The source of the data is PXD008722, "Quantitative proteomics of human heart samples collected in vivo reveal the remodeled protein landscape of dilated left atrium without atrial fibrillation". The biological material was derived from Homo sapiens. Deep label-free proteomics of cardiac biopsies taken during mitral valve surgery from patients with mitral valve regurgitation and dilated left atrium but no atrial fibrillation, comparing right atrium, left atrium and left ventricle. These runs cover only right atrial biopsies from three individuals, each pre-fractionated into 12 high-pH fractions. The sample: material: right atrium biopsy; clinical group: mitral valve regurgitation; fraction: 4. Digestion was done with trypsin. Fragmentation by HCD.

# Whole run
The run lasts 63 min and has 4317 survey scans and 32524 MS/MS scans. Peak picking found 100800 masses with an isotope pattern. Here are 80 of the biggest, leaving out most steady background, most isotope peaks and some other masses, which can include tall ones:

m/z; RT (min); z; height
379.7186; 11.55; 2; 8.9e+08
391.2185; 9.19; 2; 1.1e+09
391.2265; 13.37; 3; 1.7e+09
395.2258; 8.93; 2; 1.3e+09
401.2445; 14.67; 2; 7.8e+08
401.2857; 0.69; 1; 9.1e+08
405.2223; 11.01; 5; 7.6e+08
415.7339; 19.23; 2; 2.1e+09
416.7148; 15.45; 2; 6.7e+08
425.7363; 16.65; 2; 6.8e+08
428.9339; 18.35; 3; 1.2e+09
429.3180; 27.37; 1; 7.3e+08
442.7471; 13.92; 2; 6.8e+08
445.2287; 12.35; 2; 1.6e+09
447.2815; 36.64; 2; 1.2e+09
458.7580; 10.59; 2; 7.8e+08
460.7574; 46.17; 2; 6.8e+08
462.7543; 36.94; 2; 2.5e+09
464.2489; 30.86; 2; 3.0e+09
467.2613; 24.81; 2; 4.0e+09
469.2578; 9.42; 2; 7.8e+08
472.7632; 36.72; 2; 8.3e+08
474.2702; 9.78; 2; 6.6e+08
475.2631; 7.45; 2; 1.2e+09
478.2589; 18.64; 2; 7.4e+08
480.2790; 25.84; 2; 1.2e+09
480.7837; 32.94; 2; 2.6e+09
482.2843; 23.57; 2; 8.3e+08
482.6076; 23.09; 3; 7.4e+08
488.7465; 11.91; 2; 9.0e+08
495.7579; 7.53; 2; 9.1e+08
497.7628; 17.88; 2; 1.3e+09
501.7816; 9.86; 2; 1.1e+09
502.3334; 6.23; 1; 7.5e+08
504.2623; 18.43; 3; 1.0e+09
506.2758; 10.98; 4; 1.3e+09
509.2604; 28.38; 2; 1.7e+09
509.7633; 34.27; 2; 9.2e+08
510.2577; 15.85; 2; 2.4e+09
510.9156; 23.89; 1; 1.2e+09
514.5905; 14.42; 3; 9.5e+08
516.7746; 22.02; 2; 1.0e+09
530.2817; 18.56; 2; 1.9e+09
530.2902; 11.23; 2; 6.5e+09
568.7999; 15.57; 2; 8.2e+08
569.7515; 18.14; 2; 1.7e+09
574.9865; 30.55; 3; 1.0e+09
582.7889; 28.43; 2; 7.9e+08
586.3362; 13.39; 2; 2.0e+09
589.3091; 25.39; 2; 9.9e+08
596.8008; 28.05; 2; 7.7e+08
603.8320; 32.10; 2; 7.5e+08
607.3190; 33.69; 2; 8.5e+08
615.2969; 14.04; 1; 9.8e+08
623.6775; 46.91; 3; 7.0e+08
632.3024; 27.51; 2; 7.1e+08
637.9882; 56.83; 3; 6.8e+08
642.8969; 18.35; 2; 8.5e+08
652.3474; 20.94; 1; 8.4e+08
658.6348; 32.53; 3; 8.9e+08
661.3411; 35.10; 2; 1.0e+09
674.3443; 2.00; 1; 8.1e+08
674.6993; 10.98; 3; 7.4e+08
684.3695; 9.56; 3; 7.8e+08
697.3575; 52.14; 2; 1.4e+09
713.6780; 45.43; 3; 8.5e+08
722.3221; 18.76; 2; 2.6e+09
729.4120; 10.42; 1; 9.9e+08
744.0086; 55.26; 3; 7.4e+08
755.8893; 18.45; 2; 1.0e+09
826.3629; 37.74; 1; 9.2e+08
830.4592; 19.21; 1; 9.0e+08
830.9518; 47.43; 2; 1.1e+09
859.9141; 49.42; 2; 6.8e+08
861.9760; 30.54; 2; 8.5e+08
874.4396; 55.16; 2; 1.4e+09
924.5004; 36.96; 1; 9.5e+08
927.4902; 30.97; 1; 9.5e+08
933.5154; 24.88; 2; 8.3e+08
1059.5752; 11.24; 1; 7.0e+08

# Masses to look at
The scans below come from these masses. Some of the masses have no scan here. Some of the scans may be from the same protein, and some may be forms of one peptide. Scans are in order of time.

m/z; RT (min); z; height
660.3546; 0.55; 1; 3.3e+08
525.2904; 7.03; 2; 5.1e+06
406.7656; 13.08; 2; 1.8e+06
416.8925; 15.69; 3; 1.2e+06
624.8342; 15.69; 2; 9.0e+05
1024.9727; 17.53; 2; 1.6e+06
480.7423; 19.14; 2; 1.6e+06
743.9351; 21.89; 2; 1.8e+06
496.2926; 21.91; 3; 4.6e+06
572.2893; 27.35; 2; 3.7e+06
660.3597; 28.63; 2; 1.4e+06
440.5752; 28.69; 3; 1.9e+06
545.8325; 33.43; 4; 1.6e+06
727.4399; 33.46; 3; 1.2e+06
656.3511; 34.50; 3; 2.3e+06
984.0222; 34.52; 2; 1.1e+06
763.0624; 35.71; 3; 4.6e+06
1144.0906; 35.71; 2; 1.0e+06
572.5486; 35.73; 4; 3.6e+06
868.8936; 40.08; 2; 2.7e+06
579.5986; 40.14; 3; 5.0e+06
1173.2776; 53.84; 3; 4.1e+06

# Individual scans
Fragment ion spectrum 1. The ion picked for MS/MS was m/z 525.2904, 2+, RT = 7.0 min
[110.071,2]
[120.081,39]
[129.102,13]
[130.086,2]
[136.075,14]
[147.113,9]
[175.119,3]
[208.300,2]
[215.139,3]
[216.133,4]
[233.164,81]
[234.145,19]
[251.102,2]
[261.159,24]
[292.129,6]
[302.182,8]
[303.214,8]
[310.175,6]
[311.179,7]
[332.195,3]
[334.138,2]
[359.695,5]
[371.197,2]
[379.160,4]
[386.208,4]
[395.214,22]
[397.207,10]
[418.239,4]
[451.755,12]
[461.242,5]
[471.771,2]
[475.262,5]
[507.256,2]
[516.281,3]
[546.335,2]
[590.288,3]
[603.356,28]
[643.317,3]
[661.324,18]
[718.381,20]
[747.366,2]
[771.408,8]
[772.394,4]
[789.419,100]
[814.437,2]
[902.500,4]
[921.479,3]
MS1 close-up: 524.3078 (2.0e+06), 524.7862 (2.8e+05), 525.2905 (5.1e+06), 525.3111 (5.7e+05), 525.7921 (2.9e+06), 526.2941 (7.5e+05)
Peak labels: 147.113 -> y1; 303.214 -> y2; 418.239 -> y3; 546.335 -> y4; 603.356 -> y5; 302.182 -> y5 2+; 718.381 -> y6; 359.695 -> y6 2+; 789.419 -> y7; 395.214 -> y7 2+; 902.500 -> y8; 451.755 -> y8 2+; 261.159 -> b2; 332.195 -> b3; 747.366 -> b7; 129.102 -> y1-H2O; 130.086 -> y1-NH3; 771.408 -> y7-H2O; 772.394 -> y7-NH3; 386.208 -> y7-H2O 2+; 233.164 -> a2; 516.281 -> prec-H2O 2+; 120.081 -> imm F
Leading candidate: FIADGKDRK (prob. 0.99)

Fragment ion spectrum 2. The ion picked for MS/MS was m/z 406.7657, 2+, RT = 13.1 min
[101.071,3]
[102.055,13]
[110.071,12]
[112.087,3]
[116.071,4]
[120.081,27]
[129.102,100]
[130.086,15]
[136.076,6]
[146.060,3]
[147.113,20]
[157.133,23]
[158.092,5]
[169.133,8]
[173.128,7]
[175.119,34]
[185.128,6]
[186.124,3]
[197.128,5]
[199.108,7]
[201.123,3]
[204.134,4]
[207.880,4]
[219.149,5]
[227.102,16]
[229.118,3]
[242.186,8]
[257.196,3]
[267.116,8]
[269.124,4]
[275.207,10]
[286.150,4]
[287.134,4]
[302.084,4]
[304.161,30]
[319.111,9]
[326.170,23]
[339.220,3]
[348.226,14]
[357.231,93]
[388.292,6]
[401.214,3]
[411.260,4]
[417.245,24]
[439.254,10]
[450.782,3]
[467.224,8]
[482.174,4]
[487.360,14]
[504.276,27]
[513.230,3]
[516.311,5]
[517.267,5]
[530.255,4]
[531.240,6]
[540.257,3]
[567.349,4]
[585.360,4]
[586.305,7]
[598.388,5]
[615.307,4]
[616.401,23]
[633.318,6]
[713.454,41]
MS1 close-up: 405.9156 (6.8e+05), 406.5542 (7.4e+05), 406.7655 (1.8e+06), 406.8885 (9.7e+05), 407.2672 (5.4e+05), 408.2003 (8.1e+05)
Peak labels: 147.113 -> y1; 275.207 -> y2; 388.292 -> y3; 487.360 -> y4; 616.401 -> y5; 713.454 -> y6; 357.231 -> y6 2+; 197.128 -> b2; 326.170 -> b3; 129.102 -> y1-H2O; 130.086 -> y1-NH3; 257.196 -> y2-H2O; 598.388 -> y5-H2O; 348.226 -> y6-H2O 2+; 169.133 -> a2; 439.254 -> int PEVI; 567.349 -> int PEVIK; 102.055 -> imm E
Leading candidate: VPEVIKK (prob. 0.95)

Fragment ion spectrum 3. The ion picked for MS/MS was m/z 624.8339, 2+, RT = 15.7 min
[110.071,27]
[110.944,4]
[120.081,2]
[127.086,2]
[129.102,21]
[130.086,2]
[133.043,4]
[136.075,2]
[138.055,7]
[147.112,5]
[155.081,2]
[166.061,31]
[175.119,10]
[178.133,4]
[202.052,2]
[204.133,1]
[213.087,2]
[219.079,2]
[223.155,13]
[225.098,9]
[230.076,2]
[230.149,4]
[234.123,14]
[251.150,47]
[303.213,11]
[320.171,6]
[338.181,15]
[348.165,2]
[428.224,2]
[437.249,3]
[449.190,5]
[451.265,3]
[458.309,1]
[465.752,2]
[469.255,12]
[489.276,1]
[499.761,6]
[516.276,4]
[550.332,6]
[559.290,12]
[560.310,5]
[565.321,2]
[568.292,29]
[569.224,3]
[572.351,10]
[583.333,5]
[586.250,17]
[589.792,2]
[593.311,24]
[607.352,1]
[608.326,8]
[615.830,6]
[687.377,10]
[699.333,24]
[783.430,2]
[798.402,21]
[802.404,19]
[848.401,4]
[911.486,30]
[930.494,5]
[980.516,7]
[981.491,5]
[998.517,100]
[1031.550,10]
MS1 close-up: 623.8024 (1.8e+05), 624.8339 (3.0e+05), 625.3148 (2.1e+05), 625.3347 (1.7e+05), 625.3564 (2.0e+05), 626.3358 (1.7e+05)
Peak labels: 175.119 -> y1; 449.190 -> y3; 586.250 -> y4; 699.333 -> y5; 798.402 -> y6; 911.486 -> y7; 998.517 -> y8; 499.761 -> y8 2+; 568.292 -> y9 2+; 251.150 -> b2; 338.181 -> b3; 451.265 -> b4; 550.332 -> b5; 569.224 -> y4-NH3; 980.516 -> y8-H2O; 981.491 -> y8-NH3; 559.290 -> y9-H2O 2+; 320.171 -> b3-H2O; 223.155 -> a2; 615.830 -> prec-H2O 2+; 225.098 -> int HS; 437.249 -> int HSLV; 110.071 -> imm H; 133.043 -> imm C(cam)
Leading candidate: IHSLVLHNC[Carbamidomethyl]R (prob. 0.99)

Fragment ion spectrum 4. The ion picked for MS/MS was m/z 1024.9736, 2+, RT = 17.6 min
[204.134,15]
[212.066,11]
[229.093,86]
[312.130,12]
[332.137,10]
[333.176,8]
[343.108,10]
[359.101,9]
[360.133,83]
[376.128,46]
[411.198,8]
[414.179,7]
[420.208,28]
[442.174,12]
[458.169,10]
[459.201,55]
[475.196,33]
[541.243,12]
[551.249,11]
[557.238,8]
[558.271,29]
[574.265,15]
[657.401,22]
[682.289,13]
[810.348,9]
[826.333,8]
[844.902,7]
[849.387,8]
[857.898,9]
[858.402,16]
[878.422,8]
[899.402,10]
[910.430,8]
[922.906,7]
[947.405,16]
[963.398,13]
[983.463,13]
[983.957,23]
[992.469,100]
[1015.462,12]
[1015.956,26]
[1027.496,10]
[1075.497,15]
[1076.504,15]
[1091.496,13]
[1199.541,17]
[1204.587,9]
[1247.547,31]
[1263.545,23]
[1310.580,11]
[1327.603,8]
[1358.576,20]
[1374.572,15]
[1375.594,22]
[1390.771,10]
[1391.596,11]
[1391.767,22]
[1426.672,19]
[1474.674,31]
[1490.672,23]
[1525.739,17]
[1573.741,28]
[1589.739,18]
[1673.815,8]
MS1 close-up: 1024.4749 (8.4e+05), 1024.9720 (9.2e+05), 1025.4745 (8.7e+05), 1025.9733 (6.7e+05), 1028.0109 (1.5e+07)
Peak labels: 204.134 -> y2; 333.176 -> y3; 420.208 -> y4; 551.249 -> y5; 963.398 -> y8; 1091.496 -> y9; 1263.545 -> y11; 1391.596 -> y12; 1490.672 -> y13; 1589.739 -> y14; 844.902 -> y15 2+; 910.430 -> y16 2+; 229.093 -> b2; 360.133 -> b3; 459.201 -> b4; 558.271 -> b5; 922.906 -> b16 2+; 899.402 -> y8-CH4SO; 1027.496 -> y9-CH4SO; 1199.541 -> y11-CH4SO; 1327.603 -> y12-CH4SO; 1374.572 -> y12-NH3; 1426.672 -> y13-CH4SO; 1525.739 -> y14-CH4SO; 878.422 -> y16-CH4SO 2+; 212.066 -> b2-NH3; 343.108 -> b3-NH3; 442.174 -> b4-NH3; 541.243 -> b5-NH3; 1204.587 -> b11-H2O; 849.387 -> b15-H2O 2+; 332.137 -> a3; 992.469 -> prec-CH4SO 2+; 1015.462 -> prec-H2O 2+; 1015.956 -> prec-NH3 2+
Leading candidate: NNMVVVQGDKHQM[Oxidation]MSEGK selected as M+1 (prob. 0.45); NNM[Oxidation]VVVQGDKHQMMSEGK selected as M+1 (prob. 0.35); NNMVVVQGDKH[Oxidation]QMMSEGK selected as M+1 (prob. 0.15)

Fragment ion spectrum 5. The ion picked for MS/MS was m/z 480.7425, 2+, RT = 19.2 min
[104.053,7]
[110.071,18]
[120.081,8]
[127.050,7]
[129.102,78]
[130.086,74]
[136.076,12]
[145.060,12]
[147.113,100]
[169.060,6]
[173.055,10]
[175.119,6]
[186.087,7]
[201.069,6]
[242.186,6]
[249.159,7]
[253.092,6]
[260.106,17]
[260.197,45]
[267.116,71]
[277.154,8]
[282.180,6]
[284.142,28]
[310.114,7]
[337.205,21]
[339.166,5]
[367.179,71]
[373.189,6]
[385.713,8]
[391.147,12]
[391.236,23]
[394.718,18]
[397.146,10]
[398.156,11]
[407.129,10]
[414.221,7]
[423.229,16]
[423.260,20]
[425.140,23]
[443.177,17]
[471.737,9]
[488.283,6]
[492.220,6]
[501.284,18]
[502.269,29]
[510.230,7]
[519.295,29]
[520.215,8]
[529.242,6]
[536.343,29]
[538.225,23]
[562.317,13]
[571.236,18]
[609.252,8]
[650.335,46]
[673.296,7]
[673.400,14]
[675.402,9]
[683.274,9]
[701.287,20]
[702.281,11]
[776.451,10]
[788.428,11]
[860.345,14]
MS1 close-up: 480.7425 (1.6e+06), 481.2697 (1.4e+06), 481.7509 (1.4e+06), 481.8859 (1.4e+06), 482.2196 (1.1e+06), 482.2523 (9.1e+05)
Peak labels: 147.113 -> y1; 260.197 -> y2; 423.260 -> y3; 536.343 -> y4; 673.400 -> y5; 337.205 -> y5 2+; 788.428 -> y6; 394.718 -> y6 2+; 423.229 -> y7 2+; 173.055 -> b2; 425.140 -> b4; 538.225 -> b5; 701.287 -> b6; 129.102 -> y1-H2O; 130.086 -> y1-NH3; 242.186 -> y2-H2O; 407.129 -> b4-H2O; 520.215 -> b5-H2O; 683.274 -> b6-H2O; 145.060 -> a2; 397.146 -> a4; 510.230 -> a5; 673.296 -> a6; 471.737 -> prec-H2O 2+; 249.159 -> int LY-CO; 253.092 -> int N[Deamidated]H; 277.154 -> int LY; 310.114 -> int GN[Deamidated]H; 529.242 -> int N[Deamidated]HLY; 110.071 -> imm H; 136.076 -> imm Y
Leading candidate: DGN[Deamidated]HLYLK (prob. 0.99)

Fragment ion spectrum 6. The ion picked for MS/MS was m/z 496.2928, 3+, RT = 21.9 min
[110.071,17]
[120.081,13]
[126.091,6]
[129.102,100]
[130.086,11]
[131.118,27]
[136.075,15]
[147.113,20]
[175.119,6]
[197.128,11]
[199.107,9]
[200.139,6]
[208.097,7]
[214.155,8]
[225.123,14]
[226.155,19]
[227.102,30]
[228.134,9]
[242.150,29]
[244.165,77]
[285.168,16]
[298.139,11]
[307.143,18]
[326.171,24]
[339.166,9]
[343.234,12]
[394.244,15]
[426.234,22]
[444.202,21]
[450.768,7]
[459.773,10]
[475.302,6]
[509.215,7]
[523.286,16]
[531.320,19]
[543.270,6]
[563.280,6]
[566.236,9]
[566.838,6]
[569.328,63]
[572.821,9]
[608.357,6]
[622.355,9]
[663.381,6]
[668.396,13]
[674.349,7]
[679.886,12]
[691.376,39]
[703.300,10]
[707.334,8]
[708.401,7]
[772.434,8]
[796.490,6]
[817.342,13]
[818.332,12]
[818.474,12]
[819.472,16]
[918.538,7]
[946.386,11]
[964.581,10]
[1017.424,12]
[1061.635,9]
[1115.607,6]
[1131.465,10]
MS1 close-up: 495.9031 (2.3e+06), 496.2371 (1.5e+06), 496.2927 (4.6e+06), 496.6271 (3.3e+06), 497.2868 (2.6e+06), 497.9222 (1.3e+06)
Peak labels: 147.113 -> y1; 244.165 -> y2; 343.234 -> y3; 569.328 -> y5; 285.168 -> y5 2+; 668.396 -> y6; 796.490 -> y7; 964.581 -> y9; 1061.635 -> y10; 531.320 -> y10 2+; 566.838 -> y11 2+; 679.886 -> y13 2+; 226.155 -> b2; 426.234 -> b4; 523.286 -> b5; 691.376 -> b7; 819.472 -> b8; 918.538 -> b9; 459.773 -> b9 2+; 572.821 -> b11 2+; 622.355 -> b12 2+; 129.102 -> y1-H2O; 130.086 -> y1-NH3; 674.349 -> b7-NH3; 450.768 -> b9-H2O 2+; 663.381 -> a7; 197.128 -> int VP; 199.107 -> int PE-CO; 200.139 -> int AK; 227.102 -> int PE; 298.139 -> int PEA; 326.171 -> int VPE; 394.244 -> int PPAK; 563.280 -> int PEAPPA
Leading candidate: KPEAPPAKVPEVPK (prob. 0.99)

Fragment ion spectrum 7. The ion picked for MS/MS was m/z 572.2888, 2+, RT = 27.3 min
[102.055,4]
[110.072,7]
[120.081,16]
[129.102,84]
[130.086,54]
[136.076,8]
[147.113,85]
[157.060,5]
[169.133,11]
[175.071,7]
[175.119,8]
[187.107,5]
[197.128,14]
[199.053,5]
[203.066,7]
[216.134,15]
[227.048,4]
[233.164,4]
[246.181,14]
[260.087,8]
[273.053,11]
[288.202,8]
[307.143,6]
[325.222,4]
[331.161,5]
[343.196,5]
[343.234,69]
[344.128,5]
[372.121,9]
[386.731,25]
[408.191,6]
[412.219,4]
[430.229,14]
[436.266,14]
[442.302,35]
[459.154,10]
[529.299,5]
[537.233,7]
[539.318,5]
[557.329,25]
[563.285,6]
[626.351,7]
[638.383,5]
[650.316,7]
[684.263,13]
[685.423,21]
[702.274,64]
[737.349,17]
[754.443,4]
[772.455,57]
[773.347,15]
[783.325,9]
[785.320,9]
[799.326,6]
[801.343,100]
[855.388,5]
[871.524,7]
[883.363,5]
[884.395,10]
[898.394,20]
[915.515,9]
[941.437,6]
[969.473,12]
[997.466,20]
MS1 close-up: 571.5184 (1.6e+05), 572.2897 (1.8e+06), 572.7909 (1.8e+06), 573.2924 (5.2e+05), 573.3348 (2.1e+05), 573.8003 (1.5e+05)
Peak labels: 147.113 -> y1; 246.181 -> y2; 343.234 -> y3; 442.302 -> y4; 557.329 -> y5; 685.423 -> y6; 772.455 -> y7; 386.731 -> y7 2+; 871.524 -> y8; 436.266 -> y8 2+; 273.053 -> b2; 372.121 -> b3; 459.154 -> b4; 702.274 -> b6; 801.343 -> b7; 898.394 -> b8; 997.466 -> b9; 129.102 -> y1-H2O; 130.086 -> y1-NH3; 325.222 -> y3-H2O; 539.318 -> y5-H2O; 754.443 -> y7-H2O; 684.263 -> b6-H2O; 783.325 -> b7-H2O; 344.128 -> a3; 773.347 -> a7; 969.473 -> a9; 563.285 -> prec-H2O 2+; 169.133 -> int VP-CO; 187.107 -> int VS; 197.128 -> int VP; 216.134 -> int SK; 331.161 -> int SKD; 343.196 -> int KDV; 430.229 -> int VSKD; 102.055 -> imm E
Leading candidate: C[Pyro-carbamidomethyl]EVSKDVPVK (prob. 0.75)

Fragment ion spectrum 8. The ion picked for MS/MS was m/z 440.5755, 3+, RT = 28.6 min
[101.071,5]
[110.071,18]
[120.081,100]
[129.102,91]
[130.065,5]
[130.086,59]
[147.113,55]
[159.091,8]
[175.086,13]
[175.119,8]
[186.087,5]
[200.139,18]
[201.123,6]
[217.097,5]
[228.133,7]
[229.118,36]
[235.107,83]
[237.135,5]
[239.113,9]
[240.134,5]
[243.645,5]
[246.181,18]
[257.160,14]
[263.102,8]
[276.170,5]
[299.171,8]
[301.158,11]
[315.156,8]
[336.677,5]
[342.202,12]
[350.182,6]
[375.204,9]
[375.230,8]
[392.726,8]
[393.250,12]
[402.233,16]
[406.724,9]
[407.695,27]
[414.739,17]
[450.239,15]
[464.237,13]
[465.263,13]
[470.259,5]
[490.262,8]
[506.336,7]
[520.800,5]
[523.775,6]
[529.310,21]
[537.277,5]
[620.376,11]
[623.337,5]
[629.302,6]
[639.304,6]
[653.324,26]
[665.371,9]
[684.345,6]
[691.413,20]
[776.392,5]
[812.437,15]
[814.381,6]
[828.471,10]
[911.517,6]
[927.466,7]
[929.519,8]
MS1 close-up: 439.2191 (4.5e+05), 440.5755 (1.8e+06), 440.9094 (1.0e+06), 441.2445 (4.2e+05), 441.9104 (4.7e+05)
Peak labels: 147.113 -> y1; 246.181 -> y2; 393.250 -> y3; 506.336 -> y4; 620.376 -> y5; 691.413 -> y6; 828.471 -> y7; 414.739 -> y7 2+; 929.519 -> y8; 465.263 -> y8 2+; 529.310 -> y9 2+; 402.233 -> y10 3+; 263.102 -> b2; 629.302 -> b5; 315.156 -> b5 2+; 814.381 -> b7; 407.695 -> b7 2+; 927.466 -> b8; 464.237 -> b8 2+; 129.102 -> y1-H2O; 130.086 -> y1-NH3; 520.800 -> y9-NH3 2+; 235.107 -> a2; 186.087 -> int AN; 200.139 -> int NL-CO; 228.133 -> int NL; 239.113 -> int TH; 276.170 -> int FK; 299.171 -> int ANL; 375.204 -> int NLF; 110.071 -> imm H; 120.081 -> imm F
Leading candidate: DFKTHANLFVK (prob. 0.99)

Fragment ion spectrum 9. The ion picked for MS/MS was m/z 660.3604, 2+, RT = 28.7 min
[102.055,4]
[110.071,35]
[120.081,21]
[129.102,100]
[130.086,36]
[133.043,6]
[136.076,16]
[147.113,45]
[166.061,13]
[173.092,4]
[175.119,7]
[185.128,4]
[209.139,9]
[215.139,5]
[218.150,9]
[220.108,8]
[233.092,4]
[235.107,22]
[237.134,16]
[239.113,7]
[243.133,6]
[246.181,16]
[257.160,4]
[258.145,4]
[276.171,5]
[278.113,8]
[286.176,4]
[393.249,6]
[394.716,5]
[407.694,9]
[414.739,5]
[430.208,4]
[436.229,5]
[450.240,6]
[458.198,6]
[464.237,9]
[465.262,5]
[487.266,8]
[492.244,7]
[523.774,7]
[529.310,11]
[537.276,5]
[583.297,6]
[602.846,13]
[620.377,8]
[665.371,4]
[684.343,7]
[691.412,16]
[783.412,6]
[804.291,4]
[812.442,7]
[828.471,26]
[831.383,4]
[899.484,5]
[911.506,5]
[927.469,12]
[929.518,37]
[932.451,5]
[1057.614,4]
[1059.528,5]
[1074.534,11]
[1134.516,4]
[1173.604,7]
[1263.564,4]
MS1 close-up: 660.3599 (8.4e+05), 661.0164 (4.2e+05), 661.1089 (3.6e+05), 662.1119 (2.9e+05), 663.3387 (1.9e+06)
Same neutral mass as scan 8, in a different charge state and at about the same time. Shared peaks include scan 8's y3, y5, y6, y7, y7 2+, y8, y8 2+ and y9 2+.
Peak labels: 147.113 -> y1; 246.181 -> y2; 393.249 -> y3; 620.377 -> y5; 691.412 -> y6; 828.471 -> y7; 414.739 -> y7 2+; 929.518 -> y8; 465.262 -> y8 2+; 1057.614 -> y9; 529.310 -> y9 2+; 602.846 -> y10 2+; 492.244 -> b4; 407.694 -> b7 2+; 927.469 -> b8; 464.237 -> b8 2+; 1074.534 -> b9; 1173.604 -> b10; 129.102 -> y1-H2O; 130.086 -> y1-NH3; 911.506 -> y8-H2O; 235.107 -> a2; 239.113 -> int TH; 276.171 -> int FK; 436.229 -> int HANL; 110.071 -> imm H; 120.081 -> imm F
Leading candidate: DFKTHANLFVK (prob. 0.99)

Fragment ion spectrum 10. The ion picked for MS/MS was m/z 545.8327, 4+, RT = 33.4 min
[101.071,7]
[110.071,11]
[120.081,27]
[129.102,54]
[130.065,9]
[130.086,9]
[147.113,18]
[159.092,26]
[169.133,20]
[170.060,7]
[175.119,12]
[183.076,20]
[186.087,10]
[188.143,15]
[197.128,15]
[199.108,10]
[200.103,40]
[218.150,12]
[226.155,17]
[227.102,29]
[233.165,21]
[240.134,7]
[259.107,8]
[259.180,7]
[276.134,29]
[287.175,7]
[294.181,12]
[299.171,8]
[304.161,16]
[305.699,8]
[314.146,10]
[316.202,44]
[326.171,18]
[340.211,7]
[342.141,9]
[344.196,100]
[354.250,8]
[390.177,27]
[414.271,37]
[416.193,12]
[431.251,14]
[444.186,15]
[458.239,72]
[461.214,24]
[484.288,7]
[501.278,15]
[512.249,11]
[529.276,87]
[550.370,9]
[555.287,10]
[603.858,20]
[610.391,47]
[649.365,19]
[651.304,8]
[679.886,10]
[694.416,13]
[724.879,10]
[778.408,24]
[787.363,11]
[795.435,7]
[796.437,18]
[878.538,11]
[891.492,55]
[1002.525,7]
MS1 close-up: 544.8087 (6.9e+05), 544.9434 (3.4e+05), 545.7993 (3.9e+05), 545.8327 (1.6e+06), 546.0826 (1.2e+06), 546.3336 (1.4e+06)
Peak labels: 147.113 -> y1; 218.150 -> y2; 414.271 -> y4; 610.391 -> y6; 305.699 -> y6 2+; 603.858 -> y11 2+; 878.538 -> y16 2+; 694.416 -> y19 3+; 197.128 -> b2; 326.171 -> b3; 129.102 -> y1-H2O; 130.086 -> y1-NH3; 169.133 -> a2
Leading candidate: VPEVPKKPVPEEKIPVPVAK (prob. 0.90)

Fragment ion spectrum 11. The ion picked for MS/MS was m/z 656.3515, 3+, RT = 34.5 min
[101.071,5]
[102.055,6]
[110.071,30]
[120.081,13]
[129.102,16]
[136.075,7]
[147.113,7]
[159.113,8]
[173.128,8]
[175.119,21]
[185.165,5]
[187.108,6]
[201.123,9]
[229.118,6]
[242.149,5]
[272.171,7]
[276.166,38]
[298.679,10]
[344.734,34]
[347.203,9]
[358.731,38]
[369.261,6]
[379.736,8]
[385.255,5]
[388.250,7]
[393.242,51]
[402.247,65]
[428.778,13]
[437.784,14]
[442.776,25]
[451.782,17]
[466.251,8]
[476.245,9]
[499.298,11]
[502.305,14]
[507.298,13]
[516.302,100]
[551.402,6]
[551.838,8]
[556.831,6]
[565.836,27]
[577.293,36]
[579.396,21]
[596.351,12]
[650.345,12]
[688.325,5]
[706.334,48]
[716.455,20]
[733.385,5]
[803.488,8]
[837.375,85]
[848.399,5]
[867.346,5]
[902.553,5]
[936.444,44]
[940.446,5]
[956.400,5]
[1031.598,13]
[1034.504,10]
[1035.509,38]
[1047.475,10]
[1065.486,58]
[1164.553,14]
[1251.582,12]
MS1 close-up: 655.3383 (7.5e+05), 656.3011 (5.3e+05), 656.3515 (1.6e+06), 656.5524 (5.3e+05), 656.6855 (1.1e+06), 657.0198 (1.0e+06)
Peak labels: 175.119 -> y1; 347.203 -> y3; 476.245 -> y4; 577.293 -> y5; 706.334 -> y6; 837.375 -> y7; 936.444 -> y8; 1065.486 -> y9; 1164.553 -> y10; 1251.582 -> y11; 369.261 -> b3; 579.396 -> b5; 716.455 -> b6; 358.731 -> b6 2+; 803.488 -> b7; 402.247 -> b7 2+; 902.553 -> b8; 451.782 -> b8 2+; 1031.598 -> b9; 516.302 -> b9 2+; 565.836 -> b10 2+; 688.325 -> y6-H2O; 1047.475 -> y9-H2O; 393.242 -> b7-H2O 2+; 442.776 -> b8-H2O 2+; 507.298 -> b9-H2O 2+; 556.831 -> b10-H2O 2+; 185.165 -> a2; 551.402 -> a5; 650.345 -> prec-H2O 3+; 159.113 -> int SV-CO; 187.108 -> int SV; 201.123 -> int VE-CO; 229.118 -> int VE; 102.055 -> imm E; 110.071 -> imm H
Leading candidate: LVRPLHSVEVMETETAR (prob. 0.99)

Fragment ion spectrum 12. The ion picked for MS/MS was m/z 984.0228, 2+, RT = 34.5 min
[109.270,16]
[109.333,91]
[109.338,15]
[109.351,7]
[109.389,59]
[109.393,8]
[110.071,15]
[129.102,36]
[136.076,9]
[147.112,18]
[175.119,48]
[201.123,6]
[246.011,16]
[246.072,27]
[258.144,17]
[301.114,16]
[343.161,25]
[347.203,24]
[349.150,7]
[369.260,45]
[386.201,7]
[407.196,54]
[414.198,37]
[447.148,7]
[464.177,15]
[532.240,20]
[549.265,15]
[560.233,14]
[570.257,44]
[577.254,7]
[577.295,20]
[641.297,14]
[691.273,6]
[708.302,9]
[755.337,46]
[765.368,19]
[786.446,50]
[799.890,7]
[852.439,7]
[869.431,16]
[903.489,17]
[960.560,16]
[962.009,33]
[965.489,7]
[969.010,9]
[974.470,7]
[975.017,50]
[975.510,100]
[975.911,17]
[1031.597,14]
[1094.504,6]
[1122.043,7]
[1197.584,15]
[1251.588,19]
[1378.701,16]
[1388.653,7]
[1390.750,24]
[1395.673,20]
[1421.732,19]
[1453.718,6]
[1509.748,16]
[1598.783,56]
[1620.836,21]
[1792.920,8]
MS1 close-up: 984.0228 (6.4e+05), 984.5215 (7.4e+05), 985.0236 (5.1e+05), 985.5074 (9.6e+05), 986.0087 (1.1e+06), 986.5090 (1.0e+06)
The same neutral mass as scan 11, in a different charge state and at about the same time. Recurring here: scan 11's b3, b9, y1, y3, y5 and y11.
Peak labels: 175.119 -> y1; 347.203 -> y3; 577.295 -> y5; 1251.588 -> y11; 1388.653 -> y12; 1598.783 -> y14; 799.890 -> y14 2+; 369.260 -> b3; 1031.597 -> b9; 1390.750 -> b12; 1620.836 -> b14; 1792.920 -> b16; 869.431 -> y15-NH3 2+; 852.439 -> b15-H2O 2+; 975.017 -> prec-H2O 2+; 975.510 -> prec-NH3 2+; 110.071 -> imm H
Leading candidate: LVRPLHSVEVMETETAR (prob. 0.90)

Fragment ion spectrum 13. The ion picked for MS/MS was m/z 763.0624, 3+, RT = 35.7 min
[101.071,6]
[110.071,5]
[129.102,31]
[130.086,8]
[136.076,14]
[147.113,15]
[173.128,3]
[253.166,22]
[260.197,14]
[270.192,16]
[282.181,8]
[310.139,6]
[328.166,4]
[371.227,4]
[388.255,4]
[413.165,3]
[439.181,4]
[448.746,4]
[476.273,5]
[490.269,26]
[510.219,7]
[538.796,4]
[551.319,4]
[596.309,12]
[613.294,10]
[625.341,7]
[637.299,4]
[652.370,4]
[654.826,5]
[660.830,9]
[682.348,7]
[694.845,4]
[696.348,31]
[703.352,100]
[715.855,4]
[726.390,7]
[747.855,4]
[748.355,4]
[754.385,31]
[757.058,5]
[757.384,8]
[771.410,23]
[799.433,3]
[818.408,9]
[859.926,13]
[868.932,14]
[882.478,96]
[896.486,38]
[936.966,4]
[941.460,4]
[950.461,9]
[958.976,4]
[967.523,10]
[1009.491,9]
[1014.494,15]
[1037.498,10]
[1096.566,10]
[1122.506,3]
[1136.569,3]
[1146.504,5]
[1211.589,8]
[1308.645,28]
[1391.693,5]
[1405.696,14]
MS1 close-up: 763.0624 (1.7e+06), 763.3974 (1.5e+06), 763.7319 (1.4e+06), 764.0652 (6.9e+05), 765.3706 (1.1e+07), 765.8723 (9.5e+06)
Peak labels: 147.113 -> y1; 260.197 -> y2; 388.255 -> y3; 551.319 -> y4; 652.370 -> y5; 799.433 -> y6; 896.486 -> y7; 448.746 -> y7 2+; 967.523 -> y8; 1096.566 -> y9; 1211.589 -> y10; 1308.645 -> y11; 654.826 -> y11 2+; 1405.696 -> y12; 703.352 -> y12 2+; 1009.491 -> y19 2+; 270.192 -> b2; 625.341 -> b7; 754.385 -> b8; 882.478 -> b9; 490.269 -> b10 2+; 538.796 -> b11 2+; 596.309 -> b12 2+; 660.830 -> b13 2+; 1391.693 -> b14; 696.348 -> b14 2+; 818.408 -> b16 2+; 868.932 -> b17 2+; 950.461 -> b18 2+; 1014.494 -> b19 2+; 129.102 -> y1-H2O; 130.086 -> y1-NH3; 371.227 -> y3-NH3; 694.845 -> y12-NH3 2+; 253.166 -> b2-NH3; 859.926 -> b17-H2O 2+; 941.460 -> b18-H2O 2+; 726.390 -> a8; 757.058 -> prec-H2O 3+; 757.384 -> prec-NH3 3+; 310.139 -> int PPD; 413.165 -> int PDEA; 439.181 -> int PPDE; 510.219 -> int PPDEA; 637.299 -> int PFTYQ; 101.071 -> imm Q; 136.076 -> imm Y
Leading candidate: LRPGSGGEKPPDEAPFTYQLK (prob. 0.99)

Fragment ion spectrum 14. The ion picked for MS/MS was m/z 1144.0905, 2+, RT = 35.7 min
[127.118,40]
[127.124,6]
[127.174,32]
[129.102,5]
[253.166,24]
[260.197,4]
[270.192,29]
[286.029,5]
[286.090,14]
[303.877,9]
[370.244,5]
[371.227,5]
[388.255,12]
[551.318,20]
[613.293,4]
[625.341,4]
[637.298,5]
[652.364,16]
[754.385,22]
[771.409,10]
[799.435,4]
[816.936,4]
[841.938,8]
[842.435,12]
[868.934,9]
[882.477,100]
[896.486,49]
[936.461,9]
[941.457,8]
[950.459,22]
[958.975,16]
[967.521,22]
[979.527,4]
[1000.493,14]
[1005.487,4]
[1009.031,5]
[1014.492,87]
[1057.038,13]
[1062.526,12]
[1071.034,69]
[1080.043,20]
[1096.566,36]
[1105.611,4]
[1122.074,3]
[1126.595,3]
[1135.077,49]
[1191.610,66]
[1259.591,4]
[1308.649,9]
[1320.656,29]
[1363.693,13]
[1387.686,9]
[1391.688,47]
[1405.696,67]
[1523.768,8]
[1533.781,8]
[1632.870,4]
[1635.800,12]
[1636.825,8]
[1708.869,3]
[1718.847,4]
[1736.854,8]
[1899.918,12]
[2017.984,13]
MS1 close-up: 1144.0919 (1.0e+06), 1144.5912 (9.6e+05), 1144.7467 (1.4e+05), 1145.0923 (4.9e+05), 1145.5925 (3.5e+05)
Same neutral mass as scan 13, at another charge and at about the same time. The peaks in common include that scan's y4, y5, y6, y7, y8, y9, y11 and y12.
Peak labels: 260.197 -> y2; 388.255 -> y3; 551.318 -> y4; 652.364 -> y5; 799.435 -> y6; 896.486 -> y7; 967.521 -> y8; 1096.566 -> y9; 1308.649 -> y11; 1405.696 -> y12; 1533.781 -> y13; 2017.984 -> y19; 270.192 -> b2; 625.341 -> b7; 754.385 -> b8; 882.477 -> b9; 979.527 -> b10; 1191.610 -> b12; 1320.656 -> b13; 1391.688 -> b14; 1635.800 -> b16; 1736.854 -> b17; 868.934 -> b17 2+; 1899.918 -> b18; 950.459 -> b18 2+; 1014.492 -> b19 2+; 1071.034 -> b20 2+; 129.102 -> y1-H2O; 370.244 -> y3-H2O; 371.227 -> y3-NH3; 1387.686 -> y12-H2O; 1000.493 -> y19-H2O 2+; 253.166 -> b2-NH3; 1718.847 -> b17-H2O; 941.457 -> b18-H2O 2+; 1005.487 -> b19-H2O 2+; 1062.526 -> b20-NH3 2+; 1363.693 -> a14; 1708.869 -> a17; 1135.077 -> prec-H2O 2+; 637.298 -> int PFTYQ
Leading candidate: LRPGSGGEKPPDEAPFTYQLK (prob. 0.99)

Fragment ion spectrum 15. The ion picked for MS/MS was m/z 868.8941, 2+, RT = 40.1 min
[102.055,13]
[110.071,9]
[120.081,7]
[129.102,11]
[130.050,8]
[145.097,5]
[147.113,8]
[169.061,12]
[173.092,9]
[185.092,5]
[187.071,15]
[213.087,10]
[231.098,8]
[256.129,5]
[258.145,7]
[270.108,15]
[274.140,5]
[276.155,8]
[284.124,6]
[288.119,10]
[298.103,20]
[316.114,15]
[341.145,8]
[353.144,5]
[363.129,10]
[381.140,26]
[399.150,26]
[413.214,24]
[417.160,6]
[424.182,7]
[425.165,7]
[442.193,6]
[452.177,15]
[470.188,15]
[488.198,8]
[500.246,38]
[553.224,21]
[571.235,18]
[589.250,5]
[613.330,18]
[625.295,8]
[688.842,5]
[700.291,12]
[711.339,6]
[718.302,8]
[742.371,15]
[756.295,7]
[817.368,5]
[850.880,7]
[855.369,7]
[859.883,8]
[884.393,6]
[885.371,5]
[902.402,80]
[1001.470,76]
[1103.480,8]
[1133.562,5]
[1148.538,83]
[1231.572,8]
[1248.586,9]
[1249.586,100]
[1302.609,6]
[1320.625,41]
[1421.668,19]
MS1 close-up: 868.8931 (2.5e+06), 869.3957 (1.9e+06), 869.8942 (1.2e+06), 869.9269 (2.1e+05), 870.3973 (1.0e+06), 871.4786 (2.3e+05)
Peak labels: 147.113 -> y1; 276.155 -> y2; 413.214 -> y3; 500.246 -> y4; 613.330 -> y5; 742.371 -> y6; 902.402 -> y7; 1001.470 -> y8; 1148.538 -> y9; 1249.586 -> y10; 625.295 -> y10 2+; 1320.625 -> y11; 1421.668 -> y12; 711.339 -> y12 2+; 187.071 -> b2; 316.114 -> b3; 417.160 -> b4; 488.198 -> b5; 589.250 -> b6; 129.102 -> y1-H2O; 258.145 -> y2-H2O; 884.393 -> y7-H2O; 885.371 -> y7-NH3; 1231.572 -> y10-H2O; 1302.609 -> y11-H2O; 169.061 -> b2-H2O; 298.103 -> b3-H2O; 399.150 -> b4-H2O; 470.188 -> b5-H2O; 571.235 -> b6-H2O; 718.302 -> b7-H2O; 817.368 -> b8-H2O; 102.055 -> a1; 288.119 -> a3; 859.883 -> prec-H2O 2+; 145.097 -> int TA-CO; 173.092 -> int TA; 213.087 -> int ET-H2O; 231.098 -> int ET; 256.129 -> int TAT-H2O; 274.140 -> int TAT; 110.071 -> imm H; 120.081 -> imm F
Leading candidate: EGETATFVC[Carbamidomethyl]ELSHEK (prob. 0.99)

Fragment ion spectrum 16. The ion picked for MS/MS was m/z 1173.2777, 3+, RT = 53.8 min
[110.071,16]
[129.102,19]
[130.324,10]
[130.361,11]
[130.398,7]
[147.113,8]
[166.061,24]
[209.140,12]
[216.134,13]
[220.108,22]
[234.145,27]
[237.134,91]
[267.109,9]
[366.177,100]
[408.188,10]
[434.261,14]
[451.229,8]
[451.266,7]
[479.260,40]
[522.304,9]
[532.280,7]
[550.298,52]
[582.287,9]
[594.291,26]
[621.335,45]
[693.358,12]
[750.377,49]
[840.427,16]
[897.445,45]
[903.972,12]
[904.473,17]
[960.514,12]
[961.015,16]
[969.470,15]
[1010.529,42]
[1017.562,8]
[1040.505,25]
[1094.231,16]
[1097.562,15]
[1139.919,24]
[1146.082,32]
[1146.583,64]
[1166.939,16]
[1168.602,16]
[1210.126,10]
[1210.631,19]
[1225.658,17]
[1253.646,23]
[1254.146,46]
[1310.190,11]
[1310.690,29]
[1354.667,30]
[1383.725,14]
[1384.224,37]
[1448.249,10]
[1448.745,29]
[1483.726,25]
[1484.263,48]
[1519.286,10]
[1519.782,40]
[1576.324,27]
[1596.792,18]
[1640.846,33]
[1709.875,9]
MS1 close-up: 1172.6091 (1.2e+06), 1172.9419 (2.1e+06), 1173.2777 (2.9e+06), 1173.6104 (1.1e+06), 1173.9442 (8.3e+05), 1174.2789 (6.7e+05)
Peak labels: 147.113 -> y1; 234.145 -> y2; 434.261 -> y4; 594.291 -> y5; 693.358 -> y6; 840.427 -> y7; 969.470 -> y8; 1040.505 -> y9; 1168.602 -> y10; 1354.667 -> y12; 1596.792 -> y14; 1709.875 -> y15; 1146.082 -> y20 2+; 1210.126 -> y21 2+; 1253.646 -> y22 2+; 1310.190 -> y23 2+; 1383.725 -> y24 2+; 1448.249 -> y25 2+; 1519.286 -> y27 2+; 237.134 -> b2; 366.177 -> b3; 479.260 -> b4; 550.298 -> b5; 621.335 -> b6; 750.377 -> b7; 897.445 -> b8; 1010.529 -> b9; 1097.562 -> b10; 1225.658 -> b11; 903.972 -> b16 2+; 960.514 -> b17 2+; 129.102 -> y1-H2O; 216.134 -> y2-H2O; 209.140 -> a2; 451.266 -> a4; 522.304 -> a5; 1166.939 -> prec-NH3 3+; 267.109 -> int HE; 451.229 -> int HELA; 582.287 -> int PQNLE; 110.071 -> imm H; 904.473 -> b16 2+ 13C; 961.015 -> b17 2+ 13C; 1146.583 -> y20 2+ 13C; 1210.631 -> y21 2+ 13C; 1254.146 -> y22 2+ 13C; 1310.690 -> y23 2+ 13C; 1384.224 -> y24 2+ 13C; 1448.745 -> y25 2+ 13C; 1519.782 -> y27 2+ 13C
Leading candidate: VHELAAEFISKPQNLEILEGEKAEFVC[Carbamidomethyl]SISK selected as M+2 (prob. 0.95)

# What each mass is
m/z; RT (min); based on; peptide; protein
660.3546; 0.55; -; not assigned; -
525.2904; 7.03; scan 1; FIADGKDRK; TTN
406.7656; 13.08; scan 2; VPEVIKK; TTN (or a close relative)
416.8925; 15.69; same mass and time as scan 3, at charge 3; IHSLVLHNC[Carbamidomethyl]R; TTN
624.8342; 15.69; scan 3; IHSLVLHNC[Carbamidomethyl]R; TTN
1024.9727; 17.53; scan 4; NNMVVVQGDKHQM[Oxidation]MSEGK selected as M+1 (site uncertain); TTN
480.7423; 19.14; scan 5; DGN[Deamidated]HLYLK; TTN
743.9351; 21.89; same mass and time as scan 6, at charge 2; KPEAPPAKVPEVPK; TTN
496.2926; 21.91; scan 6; KPEAPPAKVPEVPK; TTN
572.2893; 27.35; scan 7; C[Pyro-carbamidomethyl]EVSKDVPVK (uncertain); TTN, if the peptide is right
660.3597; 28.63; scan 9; DFKTHANLFVK; TTN
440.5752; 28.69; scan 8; DFKTHANLFVK; TTN
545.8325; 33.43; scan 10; VPEVPKKPVPEEKIPVPVAK; TTN
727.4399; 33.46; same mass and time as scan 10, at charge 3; VPEVPKKPVPEEKIPVPVAK; TTN
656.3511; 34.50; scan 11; LVRPLHSVEVMETETAR; TTN
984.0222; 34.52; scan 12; LVRPLHSVEVMETETAR; TTN
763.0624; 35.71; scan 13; LRPGSGGEKPPDEAPFTYQLK; TTN
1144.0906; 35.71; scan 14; LRPGSGGEKPPDEAPFTYQLK; TTN
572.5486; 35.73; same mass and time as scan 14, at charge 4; LRPGSGGEKPPDEAPFTYQLK; TTN
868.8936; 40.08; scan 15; EGETATFVC[Carbamidomethyl]ELSHEK; TTN
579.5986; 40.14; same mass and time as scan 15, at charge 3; EGETATFVC[Carbamidomethyl]ELSHEK; TTN
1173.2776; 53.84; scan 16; VHELAAEFISKPQNLEILEGEKAEFVC[Carbamidomethyl]SISK selected as M+2; TTN

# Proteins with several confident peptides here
- Scans 1, 2, 3, 4, 5, 6, 8, 9, 10, 11, 12, 13, 14, 15 and 16: 12 peptides of Titin (TTN, Q8WZ42). These scans cover residues 10271-10290, 11196-11202, 11668-11681, 12018-12038, 12093-12101, 12285-12292, 12514-12528, 13036-13052, 13087-13096, 13198-13208, 13474-13504 and 13874-13891 of its 34350 residues. 1 of the peptides could also come from a close relative. Scan 7 may belong here too.